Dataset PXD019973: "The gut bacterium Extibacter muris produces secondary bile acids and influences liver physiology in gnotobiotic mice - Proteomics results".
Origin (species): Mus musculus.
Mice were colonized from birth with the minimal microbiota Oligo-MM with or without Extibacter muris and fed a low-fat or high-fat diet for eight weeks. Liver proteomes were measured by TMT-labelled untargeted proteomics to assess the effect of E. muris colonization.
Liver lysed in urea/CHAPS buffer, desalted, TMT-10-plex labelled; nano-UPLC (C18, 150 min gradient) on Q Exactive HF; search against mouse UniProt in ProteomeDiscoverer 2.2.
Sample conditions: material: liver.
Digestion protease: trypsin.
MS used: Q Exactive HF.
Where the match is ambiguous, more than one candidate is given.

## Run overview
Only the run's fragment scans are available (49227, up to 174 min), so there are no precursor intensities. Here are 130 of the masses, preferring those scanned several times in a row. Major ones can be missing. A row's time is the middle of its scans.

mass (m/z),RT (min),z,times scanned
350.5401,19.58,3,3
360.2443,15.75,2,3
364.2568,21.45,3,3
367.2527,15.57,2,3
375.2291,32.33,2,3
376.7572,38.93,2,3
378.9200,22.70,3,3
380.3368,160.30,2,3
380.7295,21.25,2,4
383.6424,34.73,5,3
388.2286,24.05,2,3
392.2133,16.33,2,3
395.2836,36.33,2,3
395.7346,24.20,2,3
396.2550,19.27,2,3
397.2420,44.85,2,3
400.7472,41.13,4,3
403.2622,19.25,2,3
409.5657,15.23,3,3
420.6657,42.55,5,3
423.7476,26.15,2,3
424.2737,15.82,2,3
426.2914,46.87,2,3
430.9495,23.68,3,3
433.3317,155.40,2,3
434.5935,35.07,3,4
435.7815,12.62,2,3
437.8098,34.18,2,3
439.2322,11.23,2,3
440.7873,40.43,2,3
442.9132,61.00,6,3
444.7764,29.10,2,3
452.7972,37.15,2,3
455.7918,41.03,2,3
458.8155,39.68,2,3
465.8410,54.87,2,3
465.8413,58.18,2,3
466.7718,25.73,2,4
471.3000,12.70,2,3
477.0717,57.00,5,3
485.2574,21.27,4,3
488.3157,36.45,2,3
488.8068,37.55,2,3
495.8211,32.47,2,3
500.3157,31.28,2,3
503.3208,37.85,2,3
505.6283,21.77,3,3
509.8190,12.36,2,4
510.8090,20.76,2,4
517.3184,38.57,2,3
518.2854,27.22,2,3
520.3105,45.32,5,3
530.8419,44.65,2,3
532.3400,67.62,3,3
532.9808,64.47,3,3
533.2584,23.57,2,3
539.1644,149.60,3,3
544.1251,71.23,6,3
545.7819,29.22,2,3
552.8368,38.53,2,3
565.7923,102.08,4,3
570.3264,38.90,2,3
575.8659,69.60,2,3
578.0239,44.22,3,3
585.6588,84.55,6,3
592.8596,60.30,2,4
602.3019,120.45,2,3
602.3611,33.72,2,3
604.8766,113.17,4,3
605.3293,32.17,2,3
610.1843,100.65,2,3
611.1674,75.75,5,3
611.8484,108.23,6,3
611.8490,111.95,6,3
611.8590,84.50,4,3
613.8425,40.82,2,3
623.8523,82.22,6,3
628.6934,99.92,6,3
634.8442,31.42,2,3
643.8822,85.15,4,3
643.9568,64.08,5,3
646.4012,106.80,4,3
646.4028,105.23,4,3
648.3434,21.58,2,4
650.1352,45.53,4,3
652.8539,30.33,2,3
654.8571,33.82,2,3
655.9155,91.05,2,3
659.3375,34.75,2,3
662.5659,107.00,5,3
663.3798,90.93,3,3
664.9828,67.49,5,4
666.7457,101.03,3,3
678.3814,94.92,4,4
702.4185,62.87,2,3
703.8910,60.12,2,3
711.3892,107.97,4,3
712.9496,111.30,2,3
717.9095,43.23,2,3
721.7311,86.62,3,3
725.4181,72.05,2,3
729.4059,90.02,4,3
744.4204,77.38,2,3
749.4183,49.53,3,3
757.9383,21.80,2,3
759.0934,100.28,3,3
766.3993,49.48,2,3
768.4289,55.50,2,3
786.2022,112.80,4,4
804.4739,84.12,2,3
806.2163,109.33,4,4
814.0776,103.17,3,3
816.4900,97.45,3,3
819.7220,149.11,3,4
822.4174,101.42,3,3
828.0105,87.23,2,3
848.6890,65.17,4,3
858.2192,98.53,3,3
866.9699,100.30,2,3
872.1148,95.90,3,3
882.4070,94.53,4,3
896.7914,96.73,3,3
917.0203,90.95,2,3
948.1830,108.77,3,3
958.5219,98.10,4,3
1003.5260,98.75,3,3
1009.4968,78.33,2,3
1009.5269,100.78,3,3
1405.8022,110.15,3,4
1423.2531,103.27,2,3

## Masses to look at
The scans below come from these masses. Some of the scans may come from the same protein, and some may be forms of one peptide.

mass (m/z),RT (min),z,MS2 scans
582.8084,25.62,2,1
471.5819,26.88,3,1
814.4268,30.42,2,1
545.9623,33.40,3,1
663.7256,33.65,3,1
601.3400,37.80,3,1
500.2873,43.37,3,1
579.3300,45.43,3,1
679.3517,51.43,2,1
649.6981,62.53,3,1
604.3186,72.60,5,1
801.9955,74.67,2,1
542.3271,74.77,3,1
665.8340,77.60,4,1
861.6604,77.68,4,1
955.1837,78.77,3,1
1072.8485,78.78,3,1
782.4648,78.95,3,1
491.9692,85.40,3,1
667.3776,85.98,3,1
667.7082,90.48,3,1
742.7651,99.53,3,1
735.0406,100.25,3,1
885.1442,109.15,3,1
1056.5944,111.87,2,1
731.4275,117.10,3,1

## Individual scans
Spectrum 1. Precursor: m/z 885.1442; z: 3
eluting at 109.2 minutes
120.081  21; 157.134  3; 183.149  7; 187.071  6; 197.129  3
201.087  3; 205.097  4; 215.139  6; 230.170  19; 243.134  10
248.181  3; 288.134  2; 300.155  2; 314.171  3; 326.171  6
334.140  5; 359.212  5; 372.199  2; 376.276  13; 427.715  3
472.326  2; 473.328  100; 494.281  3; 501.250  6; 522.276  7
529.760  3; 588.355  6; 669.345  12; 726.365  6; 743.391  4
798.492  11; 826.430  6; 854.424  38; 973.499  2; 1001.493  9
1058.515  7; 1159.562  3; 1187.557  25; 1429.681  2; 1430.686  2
ID: (tmt)-EYFGQFGEIEAIELPIDPK(tmt)
ID confidence: confident
Protein: Heterogeneous nuclear ribonucleoprotein A/B (Hnrnpab, Q99020)
Peak assignments: 120.08 imm(F) | 187.07 int. GE | 201.09 int. EA | 205.10 int. FG | 215.14 int. EI-CO | 230.17 intact tag | 243.13 int. EI | 300.16 int. GEI | 314.17 int. IEA | 326.17 int. PID | 334.14 int. FGE | 359.21 b(1) | 376.28 y(1) | 473.33 y(2) | 494.28 a(2) | 522.28 b(2) | 588.36 y(3) | 669.35 b(3) | 726.37 b(4) | 798.49 y(5) | 826.43 a(5) | 854.42 b(5) | 973.50 a(6) | 1001.49 b(6) | 1058.52 b(7) | 1159.56 a(8) | 1187.56 b(8) | 1429.68 b(10) | 1430.69 b(10) iso1

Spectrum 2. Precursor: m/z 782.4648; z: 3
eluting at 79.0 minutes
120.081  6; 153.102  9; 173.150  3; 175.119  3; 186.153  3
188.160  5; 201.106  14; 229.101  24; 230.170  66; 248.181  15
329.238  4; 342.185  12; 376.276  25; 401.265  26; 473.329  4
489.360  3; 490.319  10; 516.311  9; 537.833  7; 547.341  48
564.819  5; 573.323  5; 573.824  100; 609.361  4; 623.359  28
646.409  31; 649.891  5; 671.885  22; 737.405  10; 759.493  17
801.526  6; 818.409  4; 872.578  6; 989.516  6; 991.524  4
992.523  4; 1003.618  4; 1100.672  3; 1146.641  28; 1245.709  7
ID: (tmt)-VK(tmt)DTEDVPMILVGNK(tmt)
ID confidence: confident
Protein: Ras-related protein Rap-1A (Rap1a, P62835)
Peak assignments: 201.11 int. PM-CO | 229.10 int. PM | 230.17 intact tag | 329.24 b(1) | 342.19 int. PMI | 376.28 y(1) | 401.27 b(3)²⁺ | 490.32 y(2) | 516.31 b(5)²⁺ | 547.34 y(3) | 564.82 b(6)-H2O²⁺ | 573.82 b(6)²⁺ | 623.36 b(7)²⁺ | 646.41 y(4) | 671.89 b(8)²⁺ | 737.41 b(9)²⁺ | 759.49 y(5) | 801.53 b(3) | 872.58 y(6) | 1003.62 y(7) | 1100.67 y(8) | 1146.64 b(6) | 1245.71 b(7)

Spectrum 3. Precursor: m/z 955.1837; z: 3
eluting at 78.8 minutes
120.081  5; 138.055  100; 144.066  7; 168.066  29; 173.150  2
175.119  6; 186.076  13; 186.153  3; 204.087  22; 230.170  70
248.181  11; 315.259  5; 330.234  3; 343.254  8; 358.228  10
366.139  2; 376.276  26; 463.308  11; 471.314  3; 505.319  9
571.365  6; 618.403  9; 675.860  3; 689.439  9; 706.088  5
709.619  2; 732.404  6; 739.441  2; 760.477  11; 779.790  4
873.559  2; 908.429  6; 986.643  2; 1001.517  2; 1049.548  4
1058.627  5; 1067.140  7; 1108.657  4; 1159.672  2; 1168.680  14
ID: (tmt)-N(HexNAc2Hex2)STK(tmt)EEILAALEK(tmt)
ID confidence: probable
Protein: Prosaposin (Psap, Q61207)
Peak assignments: 138.06 oxonium HexNAc fragment | 144.07 oxonium HexNAc fragment | 168.07 oxonium HexNAc-2H2O | 186.08 oxonium HexNAc-H2O | 204.09 oxonium HexNAc | 230.17 intact tag | 366.14 oxonium HexHexNAc | 376.28 y(1) | 505.32 y(2) | 618.40 y(3) | 689.44 y(4) | 760.48 y(5) | 873.56 y(6) | 986.64 y(7) | 1067.14 Y0²⁺ | 1168.68 Y1²⁺

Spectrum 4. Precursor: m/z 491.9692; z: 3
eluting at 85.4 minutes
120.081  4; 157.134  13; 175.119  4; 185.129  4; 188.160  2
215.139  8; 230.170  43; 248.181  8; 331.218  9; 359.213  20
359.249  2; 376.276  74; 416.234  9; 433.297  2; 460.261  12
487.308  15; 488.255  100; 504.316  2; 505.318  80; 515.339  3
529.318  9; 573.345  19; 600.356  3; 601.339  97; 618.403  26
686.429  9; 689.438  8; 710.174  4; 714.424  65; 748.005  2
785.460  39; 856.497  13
ID: (tmt)-EEILAALEK(tmt)
ID confidence: confident
Protein: Prosaposin (Psap, Q61207)
Peak assignments: 157.13 int. LA-CO | 185.13 int. LA | 230.17 intact tag | 331.22 a(1) | 359.21 b(1) | 359.25 y(1)-NH3 | 376.28 y(1) | 460.26 a(2) | 487.31 y(2)-H2O | 488.26 b(2) | 505.32 y(2) | 573.35 a(3) | 601.34 b(3) | 618.40 y(3) | 686.43 a(4) | 689.44 y(4) | 714.42 b(4) | 785.46 b(5) | 856.50 b(6)

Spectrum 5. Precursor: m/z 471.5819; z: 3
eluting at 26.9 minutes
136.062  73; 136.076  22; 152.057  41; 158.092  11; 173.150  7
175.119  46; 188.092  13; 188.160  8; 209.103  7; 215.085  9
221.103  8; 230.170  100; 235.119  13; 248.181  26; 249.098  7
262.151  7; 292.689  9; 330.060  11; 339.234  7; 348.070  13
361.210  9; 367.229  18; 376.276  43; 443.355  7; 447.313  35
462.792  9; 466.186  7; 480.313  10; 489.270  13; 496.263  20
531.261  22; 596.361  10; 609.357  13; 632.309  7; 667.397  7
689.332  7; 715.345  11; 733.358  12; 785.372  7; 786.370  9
ID: (tmt)-GEDTTLAPHSR
ID confidence: confident
Protein: Perilipin-5 (Plin5, Q8BVZ1)
Peak assignments: 158.09 y(1)-NH3 | 175.12 y(1) | 230.17 intact tag | 262.15 y(2) | 496.26 y(4) | 531.26 b(3) | 632.31 b(4) | 715.35 b(5)-H2O | 733.36 b(5)

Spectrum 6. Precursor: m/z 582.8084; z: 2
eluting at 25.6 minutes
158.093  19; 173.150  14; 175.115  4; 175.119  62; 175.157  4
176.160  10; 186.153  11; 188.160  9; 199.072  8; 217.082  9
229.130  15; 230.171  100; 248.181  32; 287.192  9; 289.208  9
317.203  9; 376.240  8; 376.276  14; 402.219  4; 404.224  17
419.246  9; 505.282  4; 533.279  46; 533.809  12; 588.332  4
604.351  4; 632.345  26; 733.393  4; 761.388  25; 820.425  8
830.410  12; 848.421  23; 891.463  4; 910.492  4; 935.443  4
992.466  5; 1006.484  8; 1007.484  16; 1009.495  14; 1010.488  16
ID: (tmt)-SSEVESAAR
ID confidence: confident
Protein: Probable RNA polymerase II nuclear localization protein SLC7A6OS (Slc7a6os, Q7TPE5)
Peak assignments: 158.09 y(1)-NH3 | 175.12 y(1) | 199.07 int. SE-H2O | 217.08 int. SE | 229.13 y(2)-NH3 | 230.17 intact tag | 289.21 a(1) | 317.20 b(1) | 376.24 a(2) | 404.22 y(4) | 505.28 a(3) | 533.28 b(3) | 604.35 a(4) | 632.35 b(4) | 733.39 a(5) | 761.39 b(5) | 820.43 a(6) | 830.41 b(6)-H2O | 848.42 b(6)

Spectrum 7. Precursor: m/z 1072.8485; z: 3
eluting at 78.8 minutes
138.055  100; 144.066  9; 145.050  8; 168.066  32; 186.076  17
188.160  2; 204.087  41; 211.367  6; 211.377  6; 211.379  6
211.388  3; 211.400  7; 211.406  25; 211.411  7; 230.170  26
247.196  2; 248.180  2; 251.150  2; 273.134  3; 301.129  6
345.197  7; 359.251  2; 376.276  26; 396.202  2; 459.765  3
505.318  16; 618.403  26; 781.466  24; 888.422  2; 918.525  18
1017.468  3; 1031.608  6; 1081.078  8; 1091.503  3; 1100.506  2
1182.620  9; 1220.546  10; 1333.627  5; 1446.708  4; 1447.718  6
ID: (tmt)-DN(HexNAc2Hex4)ATQEEILHYLEK(tmt) picked at isotope +1
ID confidence: probable
Protein: Prosaposin (Psap, Q61207)
Peak assignments: 138.06 oxonium HexNAc fragment | 144.07 oxonium HexNAc fragment | 168.07 oxonium HexNAc-2H2O | 186.08 oxonium HexNAc-H2O | 204.09 oxonium HexNAc | 230.17 intact tag | 251.15 int. LH | 273.13 int. HY-CO | 301.13 int. HY | 345.20 b(1) | 359.25 y(1)-NH3 | 376.28 y(1) | 459.77 y(5)²⁺ | 505.32 y(2) | 618.40 y(3) | 781.47 y(4) | 888.42 b(6) | 918.53 y(5) | 1017.47 b(7) | 1031.61 y(6) | 1081.08 Y0²⁺ | 1182.62 Y1²⁺

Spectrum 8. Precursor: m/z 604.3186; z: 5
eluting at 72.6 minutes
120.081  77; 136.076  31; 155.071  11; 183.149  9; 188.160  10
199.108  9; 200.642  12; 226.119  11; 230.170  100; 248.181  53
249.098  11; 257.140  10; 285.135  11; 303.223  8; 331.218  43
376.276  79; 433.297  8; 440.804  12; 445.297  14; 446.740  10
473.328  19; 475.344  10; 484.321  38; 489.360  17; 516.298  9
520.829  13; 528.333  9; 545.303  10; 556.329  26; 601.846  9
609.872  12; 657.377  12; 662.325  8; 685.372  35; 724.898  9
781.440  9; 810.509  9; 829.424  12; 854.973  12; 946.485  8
ID: (tmt)-TPQEFNPEHFLDDNHSFK(tmt)K(tmt)
ID confidence: confident
Protein: Cytochrome P450 2F2 (Cyp2f2, P33267)
Peak assignments: 120.08 imm(F) | 226.12 int. PQ | 230.17 intact tag | 257.14 int. HF-CO | 285.14 int. HF | 303.22 a(1) | 331.22 b(1) | 376.28 y(1) | 440.80 y(3)²⁺ | 484.32 y(4)²⁺ | 528.33 a(3) | 556.33 b(3) | 609.87 y(6)²⁺ | 657.38 a(4) | 685.37 b(4) | 724.90 y(8)²⁺ | 781.44 y(9)²⁺ | 854.97 y(10)²⁺ | 946.49 b(6)

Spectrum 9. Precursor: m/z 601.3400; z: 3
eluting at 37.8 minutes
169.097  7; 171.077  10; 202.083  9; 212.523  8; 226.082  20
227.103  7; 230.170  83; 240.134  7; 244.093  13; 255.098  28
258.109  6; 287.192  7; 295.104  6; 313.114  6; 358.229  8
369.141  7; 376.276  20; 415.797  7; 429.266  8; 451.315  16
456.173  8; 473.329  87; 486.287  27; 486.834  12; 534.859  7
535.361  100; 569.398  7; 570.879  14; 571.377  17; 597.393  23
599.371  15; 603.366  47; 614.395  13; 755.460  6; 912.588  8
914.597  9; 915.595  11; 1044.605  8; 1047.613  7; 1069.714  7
ID: (ac)-TENSTSAPAAK(tmt)PK(tmt)
ID confidence: confident
Protein: Histone H1.0 (H1-0, P10922)
Peak assignments: 169.10 int. AP | 202.08 int. NS | 226.08 int. EN-H2O | 230.17 intact tag | 240.13 int. APA | 244.09 int. EN | 255.10 b(2)-H2O | 369.14 b(3)-H2O | 376.28 y(1) | 415.80 y(3)²⁺ | 451.32 y(4)²⁺ | 456.17 b(4)-H2O | 473.33 y(2) | 486.83 y(5)²⁺ | 535.36 y(6)²⁺ | 570.88 y(7)²⁺ | 571.38 y(7)²⁺ iso1 | 597.39 int. PAAK(tmt) | 614.40 y(8)²⁺ | 1069.71 y(6)

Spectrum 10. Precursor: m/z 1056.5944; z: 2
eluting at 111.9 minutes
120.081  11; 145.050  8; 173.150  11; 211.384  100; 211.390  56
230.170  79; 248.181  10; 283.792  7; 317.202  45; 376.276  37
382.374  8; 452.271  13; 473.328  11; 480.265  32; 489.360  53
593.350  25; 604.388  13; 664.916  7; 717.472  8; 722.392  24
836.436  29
ID: (tmt)-SYLENPAFMLLDLK(tmt)
ID confidence: confident
Protein: Lipoamide acyltransferase component of branched-chain alpha-keto acid dehydrogenase complex, mitochondrial (Dbt, P53395)
Peak assignments: 120.08 imm(F) | 230.17 intact tag | 317.20 b(1) | 376.28 y(1) | 452.27 a(2) | 480.27 b(2) | 489.36 y(2) | 593.35 b(3) | 604.39 y(3) | 717.47 y(4) | 722.39 b(4) | 836.44 b(5)

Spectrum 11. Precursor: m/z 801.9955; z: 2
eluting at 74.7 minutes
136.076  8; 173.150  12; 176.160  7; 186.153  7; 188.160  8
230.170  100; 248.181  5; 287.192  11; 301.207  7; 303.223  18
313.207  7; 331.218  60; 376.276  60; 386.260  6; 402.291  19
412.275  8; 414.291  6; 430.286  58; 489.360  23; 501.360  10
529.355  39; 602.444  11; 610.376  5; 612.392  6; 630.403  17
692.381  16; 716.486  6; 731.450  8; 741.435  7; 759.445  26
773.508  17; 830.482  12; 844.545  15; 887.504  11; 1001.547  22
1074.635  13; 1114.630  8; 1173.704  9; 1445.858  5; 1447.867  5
ID: (tmt)-TVVTEAGNLLK(tmt)
ID confidence: confident
Protein: Prosaposin (Psap, Q61207)
Peak assignments: 230.17 intact tag | 303.22 a(1) | 331.22 b(1) | 376.28 y(1) | 402.29 a(2) | 412.28 b(2)-H2O | 430.29 b(2) | 489.36 y(2) | 501.36 a(3) | 529.36 b(3) | 602.44 y(3) | 612.39 b(4)-H2O | 630.40 b(4) | 716.49 y(4) | 731.45 a(5) | 741.44 b(5)-H2O | 759.45 b(5) | 773.51 y(5) | 830.48 b(6) | 844.55 y(6) | 887.50 b(7) | 1001.55 b(8) | 1074.64 y(8) | 1114.63 b(9) | 1173.70 y(9)

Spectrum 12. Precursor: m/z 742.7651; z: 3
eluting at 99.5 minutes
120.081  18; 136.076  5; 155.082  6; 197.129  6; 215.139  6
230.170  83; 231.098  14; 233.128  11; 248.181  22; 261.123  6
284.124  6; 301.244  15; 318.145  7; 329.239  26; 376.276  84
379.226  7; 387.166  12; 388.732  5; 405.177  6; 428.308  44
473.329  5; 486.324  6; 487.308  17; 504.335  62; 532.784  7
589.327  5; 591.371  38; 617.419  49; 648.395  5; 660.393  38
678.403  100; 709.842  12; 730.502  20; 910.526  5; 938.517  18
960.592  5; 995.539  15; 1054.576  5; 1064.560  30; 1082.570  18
ID: (tmt)-VVYSPYGSLATEILQK(tmt)
ID confidence: confident
Protein: UDP-glucuronosyltransferase 1A1 (Ugt1a1, Q63886)
Peak assignments: 136.08 imm(Y) | 230.17 intact tag | 231.10 int. TE | 233.13 int. PY-CO | 261.12 int. PY | 301.24 a(1) | 318.15 int. PYG | 329.24 b(1) | 376.28 y(1) | 405.18 int. SPYG | 428.31 b(2) | 486.32 y(2)-H2O | 487.31 y(2)-NH3 | 504.34 y(2) | 591.37 b(3) | 617.42 y(3) | 660.39 b(4)-H2O | 678.40 b(4) | 730.50 y(4) | 910.53 a(6) | 938.52 b(6) | 960.59 y(6) | 995.54 b(7) | 1054.58 a(8) | 1064.56 b(8)-H2O | 1082.57 b(8)

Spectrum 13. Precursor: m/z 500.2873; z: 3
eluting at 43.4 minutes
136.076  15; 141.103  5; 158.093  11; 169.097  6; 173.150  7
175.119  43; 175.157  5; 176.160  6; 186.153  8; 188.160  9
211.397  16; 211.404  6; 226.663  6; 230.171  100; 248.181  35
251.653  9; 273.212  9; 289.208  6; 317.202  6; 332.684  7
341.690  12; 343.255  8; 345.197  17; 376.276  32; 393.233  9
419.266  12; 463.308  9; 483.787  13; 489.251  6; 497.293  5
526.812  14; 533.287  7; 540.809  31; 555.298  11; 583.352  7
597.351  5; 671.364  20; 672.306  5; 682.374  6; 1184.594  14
ID: (tmt)-SYK(tmt)ENIMR
ID confidence: confident
Protein: UDP-glucuronosyltransferase 1A1 (Ugt1a1, Q63886) (or a close relative)
Peak assignments: 136.08 imm(Y) | 158.09 y(1)-NH3 | 175.12 y(1) | 230.17 intact tag | 289.21 a(1) | 317.20 b(1) | 419.27 b(3)²⁺ | 483.79 b(4)²⁺ | 533.29 y(4) | 540.81 b(5)²⁺ | 597.35 b(6)²⁺

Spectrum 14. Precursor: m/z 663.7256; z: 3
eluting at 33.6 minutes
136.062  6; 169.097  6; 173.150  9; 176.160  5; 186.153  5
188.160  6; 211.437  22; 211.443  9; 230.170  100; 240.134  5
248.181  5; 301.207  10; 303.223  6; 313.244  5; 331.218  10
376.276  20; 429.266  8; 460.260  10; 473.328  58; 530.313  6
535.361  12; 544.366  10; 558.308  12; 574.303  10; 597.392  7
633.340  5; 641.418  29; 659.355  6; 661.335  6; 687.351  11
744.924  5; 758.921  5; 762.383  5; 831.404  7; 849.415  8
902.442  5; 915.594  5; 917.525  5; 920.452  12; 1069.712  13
Against scan 9, this peptide measures about 187.16 Da heavier. Shared peaks include scan 9's y(1), y(2), y(6) and y(6)²⁺.
ID: (tmt)-TENSTSAPAAK(tmt)PK(tmt)
ID confidence: confident
Protein: Histone H1.0 (H1-0, P10922)
Peak assignments: 230.17 intact tag | 240.13 int. APA | 303.22 a(1) | 331.22 b(1) | 376.28 y(1) | 460.26 b(2) | 473.33 y(2) | 535.36 y(6)²⁺ | 574.30 b(3) | 597.39 int. PAAK(tmt) | 633.34 a(4) | 661.34 b(4) | 758.92 b(11)²⁺ | 762.38 b(5) | 831.40 b(6)-H2O | 849.42 b(6) | 902.44 b(7)-H2O | 920.45 b(7) | 1069.71 y(6)

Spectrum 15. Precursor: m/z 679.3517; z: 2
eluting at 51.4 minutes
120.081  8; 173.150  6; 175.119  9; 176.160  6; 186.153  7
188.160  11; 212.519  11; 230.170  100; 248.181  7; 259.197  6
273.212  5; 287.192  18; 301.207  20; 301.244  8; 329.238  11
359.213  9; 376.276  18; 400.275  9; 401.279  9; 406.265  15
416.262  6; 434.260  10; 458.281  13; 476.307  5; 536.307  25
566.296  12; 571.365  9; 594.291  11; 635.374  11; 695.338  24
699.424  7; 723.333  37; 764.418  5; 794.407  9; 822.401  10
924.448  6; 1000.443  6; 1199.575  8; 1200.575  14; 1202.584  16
ID: (tmt)-GFC(cam)EVC(cam)K(tmt)
ID confidence: confident
Protein: Prosaposin (Psap, Q61207)
Peak assignments: 120.08 imm(F) | 230.17 intact tag | 259.20 a(1) | 287.19 b(1) | 376.28 y(1) | 406.27 a(2) | 434.26 b(2) | 536.31 y(2) | 566.30 a(3) | 594.29 b(3) | 635.37 y(3) | 695.34 a(4) | 723.33 b(4) | 764.42 y(4) | 794.41 a(5) | 822.40 b(5) | 924.45 y(5)

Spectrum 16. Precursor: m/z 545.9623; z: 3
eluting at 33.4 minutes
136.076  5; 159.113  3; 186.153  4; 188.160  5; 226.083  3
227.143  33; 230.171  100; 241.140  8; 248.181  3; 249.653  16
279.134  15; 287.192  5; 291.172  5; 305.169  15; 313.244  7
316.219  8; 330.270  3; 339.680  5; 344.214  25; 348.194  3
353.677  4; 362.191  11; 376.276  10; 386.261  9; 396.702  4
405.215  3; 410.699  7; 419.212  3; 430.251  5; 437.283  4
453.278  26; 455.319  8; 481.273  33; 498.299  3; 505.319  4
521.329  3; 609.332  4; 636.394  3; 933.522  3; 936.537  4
ID: (tmt)-GGHQNNYK(tmt)PY
ID confidence: confident
Protein: Heterogeneous nuclear ribonucleoprotein A/B (Hnrnpab, Q99020)
Peak assignments: 136.08 imm(Y) | 230.17 intact tag | 241.14 b(3)²⁺ | 279.13 y(2) | 287.19 b(1) | 305.17 b(4)²⁺ | 316.22 a(2) | 344.21 b(2) | 353.68 b(5)-NH3²⁺ | 362.19 b(5)²⁺ | 410.70 b(6)-NH3²⁺ | 419.21 b(6)²⁺ | 453.28 a(3) | 455.32 int. K(tmt)P | 481.27 b(3) | 521.33 int. YK(tmt) | 609.33 b(4) | 636.39 y(3)

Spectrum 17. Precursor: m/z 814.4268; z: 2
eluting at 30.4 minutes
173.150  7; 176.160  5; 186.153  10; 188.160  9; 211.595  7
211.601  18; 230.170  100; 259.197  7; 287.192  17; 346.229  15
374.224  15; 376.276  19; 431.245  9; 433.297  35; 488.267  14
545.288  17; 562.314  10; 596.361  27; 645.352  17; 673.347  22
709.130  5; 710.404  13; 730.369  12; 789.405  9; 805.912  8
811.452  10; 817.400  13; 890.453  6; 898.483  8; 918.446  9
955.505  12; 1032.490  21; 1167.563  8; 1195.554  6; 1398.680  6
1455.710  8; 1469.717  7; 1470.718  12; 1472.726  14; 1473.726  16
ID: (tmt)-GSGGGQGSTNYGK(tmt)
ID confidence: confident
Protein: Heterogeneous nuclear ribonucleoprotein A/B (Hnrnpab, Q99020)
Peak assignments: 230.17 intact tag | 259.20 a(1) | 287.19 b(1) | 346.23 a(2) | 374.22 b(2) | 376.28 y(1) | 431.25 b(3) | 433.30 y(2) | 488.27 b(4) | 545.29 b(5) | 596.36 y(3) | 645.35 a(6) | 673.35 b(6) | 710.40 y(4) | 730.37 b(7) | 789.41 a(8) | 805.91 precursor-NH3²⁺ | 811.45 y(5) | 817.40 b(8) | 890.45 a(9) | 898.48 y(6) | 918.45 b(9) | 955.51 y(7) | 1032.49 b(10) | 1167.56 a(11) | 1195.55 b(11)

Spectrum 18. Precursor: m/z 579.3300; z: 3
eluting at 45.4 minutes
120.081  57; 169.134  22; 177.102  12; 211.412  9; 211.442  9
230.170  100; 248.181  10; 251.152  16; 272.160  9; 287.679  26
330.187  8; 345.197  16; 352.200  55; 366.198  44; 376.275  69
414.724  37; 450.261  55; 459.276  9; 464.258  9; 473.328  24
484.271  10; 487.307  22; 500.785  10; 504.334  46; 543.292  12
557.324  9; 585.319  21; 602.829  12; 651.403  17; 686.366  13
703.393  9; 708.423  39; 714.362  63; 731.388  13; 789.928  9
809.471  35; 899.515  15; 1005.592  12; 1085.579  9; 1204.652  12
ID: (tmt)-DRTEPVTGFQK(tmt)
ID confidence: confident
Protein: Lipoamide acyltransferase component of branched-chain alpha-keto acid dehydrogenase complex, mitochondrial (Dbt, P53395)
Peak assignments: 120.08 imm(F) | 230.17 intact tag | 251.15 b(2)²⁺ | 345.20 b(1) | 366.20 b(4)²⁺ | 376.28 y(1) | 414.72 b(5)²⁺ | 464.26 b(6)²⁺ | 484.27 b(2)-NH3 | 487.31 y(2)-NH3 | 504.33 y(2) | 543.29 b(8)²⁺ | 585.32 b(3)-NH3 | 651.40 y(3) | 703.39 a(4) | 708.42 y(4) | 714.36 b(4)-NH3 | 731.39 b(4) | 809.47 y(5) | 1005.59 y(7) | 1085.58 b(8)

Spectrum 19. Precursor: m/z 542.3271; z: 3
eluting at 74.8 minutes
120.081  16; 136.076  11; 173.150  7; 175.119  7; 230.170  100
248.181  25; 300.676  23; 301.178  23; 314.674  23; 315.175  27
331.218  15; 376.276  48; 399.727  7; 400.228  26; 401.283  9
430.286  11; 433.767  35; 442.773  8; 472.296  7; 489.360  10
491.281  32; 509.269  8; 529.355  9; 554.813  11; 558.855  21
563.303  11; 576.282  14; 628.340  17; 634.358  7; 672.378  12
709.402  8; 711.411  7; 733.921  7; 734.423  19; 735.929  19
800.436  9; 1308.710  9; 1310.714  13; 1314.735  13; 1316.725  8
ID: (tmt)-TVVTEAGNLLK(tmt), carrying a sodium ion in place of a proton (+21.982 Da) at an undetermined site
ID confidence: possible
Protein: Prosaposin (Psap, Q61207), if the peptide is right
Peak assignments: 230.17 intact tag | 331.22 b(1) | 376.28 y(1) | 430.29 b(2) | 489.36 y(2) | 529.36 b(3)

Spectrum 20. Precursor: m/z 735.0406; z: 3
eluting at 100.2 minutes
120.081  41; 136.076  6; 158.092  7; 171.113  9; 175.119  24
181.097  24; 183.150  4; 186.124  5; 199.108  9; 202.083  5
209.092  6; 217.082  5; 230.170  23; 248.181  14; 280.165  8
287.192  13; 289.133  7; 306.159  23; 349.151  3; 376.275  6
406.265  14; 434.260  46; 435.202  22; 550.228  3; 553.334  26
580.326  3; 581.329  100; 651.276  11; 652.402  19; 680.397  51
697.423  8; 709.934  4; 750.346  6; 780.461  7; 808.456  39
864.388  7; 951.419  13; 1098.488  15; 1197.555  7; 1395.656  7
ID: (tmt)-GFFVQPTVFSNVTDEMR
ID confidence: confident
Protein: Aldehyde dehydrogenase 1A1 (Aldh1a1, P24549) (or a close relative)
Peak assignments: 120.08 imm(F) | 158.09 y(1)-NH3 | 171.11 int. PT-CO | 175.12 y(1) | 181.10 int. PT-H2O | 199.11 int. PT | 202.08 int. SN | 217.08 int. TD | 230.17 intact tag | 287.19 b(1) | 289.13 y(2)-NH3 | 306.16 y(2) | 349.15 int. FSN | 406.27 a(2) | 434.26 b(2) | 435.20 y(3) | 550.23 y(4) | 553.33 a(3) | 581.33 b(3) | 651.28 y(5) | 652.40 a(4) | 680.40 b(4) | 750.35 y(6) | 780.46 a(5) | 808.46 b(5) | 864.39 y(7) | 951.42 y(8) | 1098.49 y(9) | 1197.56 y(10) | 1395.66 y(12)

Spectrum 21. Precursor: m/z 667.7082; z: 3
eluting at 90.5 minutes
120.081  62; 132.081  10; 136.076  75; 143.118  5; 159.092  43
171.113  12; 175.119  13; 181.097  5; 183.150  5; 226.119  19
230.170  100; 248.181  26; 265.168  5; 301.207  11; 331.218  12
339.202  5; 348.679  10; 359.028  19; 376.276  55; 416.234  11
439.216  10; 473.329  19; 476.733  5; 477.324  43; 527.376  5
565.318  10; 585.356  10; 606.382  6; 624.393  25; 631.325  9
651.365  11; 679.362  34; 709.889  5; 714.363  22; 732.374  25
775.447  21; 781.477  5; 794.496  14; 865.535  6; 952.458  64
ID: (tmt)-AN(deam)NTTYGLAAGLFTK(tmt)
ID confidence: probable
Next best: (tmt)-ANN(deam)TTYGLAAGLFTK(tmt) - unlikely
Same sequence; the site is what is uncertain.
Protein: Aldehyde dehydrogenase 1A1 (Aldh1a1, P24549)
Peak assignments (best match): 120.08 imm(F) | 136.08 imm(Y) | 143.12 int. GL-CO | 171.11 int. GL | 230.17 intact tag | 301.21 b(1) | 376.28 y(1) | 416.23 b(2) | 477.32 y(2) | 606.38 y(3)-H2O | 624.39 y(3) | 631.33 b(4) | 714.36 b(5)-H2O | 732.37 b(5) | 794.50 y(5) | 865.54 y(6) | 952.46 b(7)

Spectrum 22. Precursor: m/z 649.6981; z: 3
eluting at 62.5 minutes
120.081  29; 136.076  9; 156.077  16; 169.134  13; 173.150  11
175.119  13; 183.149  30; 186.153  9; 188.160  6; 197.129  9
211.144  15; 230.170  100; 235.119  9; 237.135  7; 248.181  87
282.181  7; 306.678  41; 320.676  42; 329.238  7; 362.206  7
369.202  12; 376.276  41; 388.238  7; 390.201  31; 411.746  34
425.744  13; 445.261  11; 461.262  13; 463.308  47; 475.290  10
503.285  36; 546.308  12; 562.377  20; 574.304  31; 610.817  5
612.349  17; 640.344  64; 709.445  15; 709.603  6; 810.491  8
ID: (tmt)-C(cam)LHPLASETFVSK(tmt)
ID confidence: confident
Protein: Four and a half LIM domains protein 1 (Fhl1, P97447)
Peak assignments: 120.08 imm(F) | 183.15 int. PL-CO | 211.14 int. PL | 230.17 intact tag | 235.12 int. HP | 282.18 int. PLA | 320.68 b(3)²⁺ | 362.21 a(1) | 369.20 b(4)²⁺ | 376.28 y(1) | 390.20 b(1) | 425.74 b(5)²⁺ | 461.26 b(6)²⁺ | 463.31 y(2) | 475.29 a(2) | 503.29 b(2) | 562.38 y(3) | 610.82 b(9)-H2O²⁺ | 612.35 a(3) | 640.34 b(3) | 709.45 y(4) | 810.49 y(5)

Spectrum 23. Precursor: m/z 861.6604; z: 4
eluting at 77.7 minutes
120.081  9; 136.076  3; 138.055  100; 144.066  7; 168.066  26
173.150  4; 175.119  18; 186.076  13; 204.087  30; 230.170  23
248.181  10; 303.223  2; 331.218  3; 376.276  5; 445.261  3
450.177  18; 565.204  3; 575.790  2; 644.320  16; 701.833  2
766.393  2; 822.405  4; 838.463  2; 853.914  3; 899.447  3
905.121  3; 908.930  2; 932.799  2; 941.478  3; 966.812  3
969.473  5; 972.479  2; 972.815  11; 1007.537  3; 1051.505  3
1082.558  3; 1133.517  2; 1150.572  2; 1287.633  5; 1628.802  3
ID: unknown

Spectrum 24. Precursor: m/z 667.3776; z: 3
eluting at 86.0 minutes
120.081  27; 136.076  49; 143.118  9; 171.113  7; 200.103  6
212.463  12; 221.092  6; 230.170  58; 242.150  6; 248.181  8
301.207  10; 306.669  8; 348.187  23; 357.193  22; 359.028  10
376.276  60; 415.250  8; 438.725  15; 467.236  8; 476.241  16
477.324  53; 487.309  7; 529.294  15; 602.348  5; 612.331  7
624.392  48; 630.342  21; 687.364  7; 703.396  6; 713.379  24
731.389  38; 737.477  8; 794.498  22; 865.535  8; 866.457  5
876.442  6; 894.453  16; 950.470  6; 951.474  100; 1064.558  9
Compared with scan 21, this peptide measures about 0.99 Da lighter. The peaks in common include scan 21's b(1), y(1), y(2), y(3), y(5) and y(6). Shifted by that mass: scan 21's b(2) to 415.25, b(4) to 630.34, b(5) to 731.39, b(7) to 951.47.
ID: (tmt)-ANNTTYGLAAGLFTK(tmt)
ID confidence: confident
Protein: Aldehyde dehydrogenase 1A1 (Aldh1a1, P24549)
Peak assignments: 120.08 imm(F) | 136.08 imm(Y) | 143.12 int. GL-CO | 171.11 int. GL | 200.10 int. AAG | 221.09 int. YG | 230.17 intact tag | 242.15 int. GLA | 301.21 b(1) | 376.28 y(1) | 415.25 b(2) | 477.32 y(2) | 529.29 b(3) | 602.35 a(4) | 612.33 b(4)-H2O | 624.39 y(3) | 630.34 b(4) | 703.40 a(5) | 713.38 b(5)-H2O | 731.39 b(5) | 737.48 y(4) | 794.50 y(5) | 865.54 y(6) | 866.46 a(6) | 876.44 b(6)-H2O | 894.45 b(6) | 951.47 b(7) | 1064.56 b(8)

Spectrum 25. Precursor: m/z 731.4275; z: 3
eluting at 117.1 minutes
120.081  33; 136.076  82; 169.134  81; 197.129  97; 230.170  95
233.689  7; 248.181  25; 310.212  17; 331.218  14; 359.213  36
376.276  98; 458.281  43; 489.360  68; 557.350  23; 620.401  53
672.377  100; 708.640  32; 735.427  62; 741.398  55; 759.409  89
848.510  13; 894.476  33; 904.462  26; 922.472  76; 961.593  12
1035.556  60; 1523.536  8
ID: (tmt)-EVVDSYLPVILDMIK(tmt)
ID confidence: confident
Protein: Prosaposin (Psap, Q61207)
Peak assignments: 136.08 imm(Y) | 169.13 int. PV-CO | 197.13 int. PV | 230.17 intact tag | 310.21 int. LPV | 331.22 a(1) | 359.21 b(1) | 376.28 y(1) | 458.28 b(2) | 489.36 y(2) | 557.35 b(3) | 620.40 y(3) | 672.38 b(4) | 735.43 y(4) | 741.40 b(5)-H2O | 759.41 b(5) | 848.51 y(5) | 894.48 a(6) | 904.46 b(6)-H2O | 922.47 b(6) | 961.59 y(6) | 1035.56 b(7)

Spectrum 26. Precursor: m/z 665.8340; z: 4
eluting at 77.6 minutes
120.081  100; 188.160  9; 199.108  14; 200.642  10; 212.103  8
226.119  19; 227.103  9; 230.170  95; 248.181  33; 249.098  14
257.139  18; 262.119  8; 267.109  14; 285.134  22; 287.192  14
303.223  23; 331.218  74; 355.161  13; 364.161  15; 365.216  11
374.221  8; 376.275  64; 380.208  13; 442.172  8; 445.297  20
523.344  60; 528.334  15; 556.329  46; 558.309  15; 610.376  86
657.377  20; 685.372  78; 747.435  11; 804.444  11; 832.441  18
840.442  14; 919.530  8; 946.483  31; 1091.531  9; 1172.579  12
Against scan 8, the neutral mass is about 357.25 Da lighter. Recurring here: that scan's b(1), b(3), b(4), b(6) and y(1).
ID: (tmt)-TPQEFNPEHFLDDNHSFK(tmt)
ID confidence: confident
Protein: Cytochrome P450 2F2 (Cyp2f2, P33267)
Peak assignments: 120.08 imm(F) | 199.11 int. PE-CO | 212.10 int. NP | 226.12 int. PQ | 227.10 int. PE | 230.17 intact tag | 249.10 int. EH-H2O | 257.14 int. HF-CO | 262.12 int. FN | 267.11 int. EH | 285.13 int. HF | 303.22 a(1) | 331.22 b(1) | 355.16 int. PQE | 364.16 int. PEH | 365.22 y(4)-H2O²⁺ | 374.22 y(4)²⁺ | 376.28 y(1) | 523.34 y(2) | 528.33 a(3) | 556.33 b(3) | 610.38 y(3) | 657.38 a(4) | 685.37 b(4) | 747.44 y(4) | 804.44 a(5) | 832.44 b(5) | 946.48 b(6) | 1091.53 y(7) | 1172.58 b(8)

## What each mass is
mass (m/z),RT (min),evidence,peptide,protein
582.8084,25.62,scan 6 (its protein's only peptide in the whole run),(tmt)-SSEVESAAR,Slc7a6os (rests on one peptide)
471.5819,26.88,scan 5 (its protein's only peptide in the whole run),(tmt)-GEDTTLAPHSR,Plin5 (rests on one peptide)
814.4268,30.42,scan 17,(tmt)-GSGGGQGSTNYGK(tmt),Hnrnpab
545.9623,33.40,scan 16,(tmt)-GGHQNNYK(tmt)PY,Hnrnpab
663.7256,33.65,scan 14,(tmt)-TENSTSAPAAK(tmt)PK(tmt),H1-0
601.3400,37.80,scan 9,(ac)-TENSTSAPAAK(tmt)PK(tmt),H1-0
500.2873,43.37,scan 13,(tmt)-SYK(tmt)ENIMR,Ugt1a1 (or a close relative)
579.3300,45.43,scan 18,(tmt)-DRTEPVTGFQK(tmt),Dbt
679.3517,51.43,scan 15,(tmt)-GFC(cam)EVC(cam)K(tmt),Psap
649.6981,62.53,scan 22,(tmt)-C(cam)LHPLASETFVSK(tmt),Fhl1
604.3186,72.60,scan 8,(tmt)-TPQEFNPEHFLDDNHSFK(tmt)K(tmt),Cyp2f2
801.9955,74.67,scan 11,(tmt)-TVVTEAGNLLK(tmt),Psap
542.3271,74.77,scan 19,"(tmt)-TVVTEAGNLLK(tmt), carrying a sodium ion in place of a proton (+21.982 Da) at an undetermined site (only a guess)","Psap, if the peptide is right"
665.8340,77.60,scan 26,(tmt)-TPQEFNPEHFLDDNHSFK(tmt),Cyp2f2
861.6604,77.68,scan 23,not assigned,-
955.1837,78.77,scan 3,(tmt)-N(HexNAc2Hex2)STK(tmt)EEILAALEK(tmt),Psap
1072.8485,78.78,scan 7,(tmt)-DN(HexNAc2Hex4)ATQEEILHYLEK(tmt) picked at isotope +1,Psap
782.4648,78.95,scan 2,(tmt)-VK(tmt)DTEDVPMILVGNK(tmt),Rap1a
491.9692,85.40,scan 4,(tmt)-EEILAALEK(tmt),Psap
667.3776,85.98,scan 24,(tmt)-ANNTTYGLAAGLFTK(tmt),Aldh1a1
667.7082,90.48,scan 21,(tmt)-AN(deam)NTTYGLAAGLFTK(tmt) (site uncertain),Aldh1a1
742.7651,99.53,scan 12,(tmt)-VVYSPYGSLATEILQK(tmt),Ugt1a1
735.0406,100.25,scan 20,(tmt)-GFFVQPTVFSNVTDEMR,Aldh1a1 (or a close relative)
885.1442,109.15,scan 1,(tmt)-EYFGQFGEIEAIELPIDPK(tmt),Hnrnpab
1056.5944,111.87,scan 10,(tmt)-SYLENPAFMLLDLK(tmt),Dbt
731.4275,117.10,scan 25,(tmt)-EVVDSYLPVILDMIK(tmt),Psap

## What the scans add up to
- Scans 1, 16 and 17: 3 peptides of Heterogeneous nuclear ribonucleoprotein A/B (Hnrnpab, Q99020). These scans cover residues 177-195, 259-271 and 276-285 of its 285 residues.
- Scans 3, 4, 7, 11, 15 and 25: 6 peptides of Prosaposin (Psap, Q61207). These scans cover residues 68-92, 108-122, 440-446 and 459-471 of its 557 residues. Scan 19 may belong here too.
- Scans 8 and 26: 2 peptides of Cytochrome P450 2F2 (Cyp2f2, P33267). These scans cover residues 404-422 of its 491 residues.
- Scans 10 and 18: 2 peptides of Lipoamide acyltransferase component of branched-chain alpha-keto acid dehydrogenase complex, mitochondrial (Dbt, P53395). These scans cover residues 251-261 and 469-482 of its 482 residues.
- Scans 12 and 13: 2 peptides of UDP-glucuronosyltransferase 1A1 (Ugt1a1, Q63886). These scans cover residues 227-242 and 437-444 of its 535 residues. 1 of the peptides could also come from a close relative.
- Scans 20, 21 and 24: 2 peptides of Aldehyde dehydrogenase 1A1 (Aldh1a1, P24549). These scans cover residues 379-395 and 421-435 of its 501 residues. 1 of the peptides could also come from a close relative.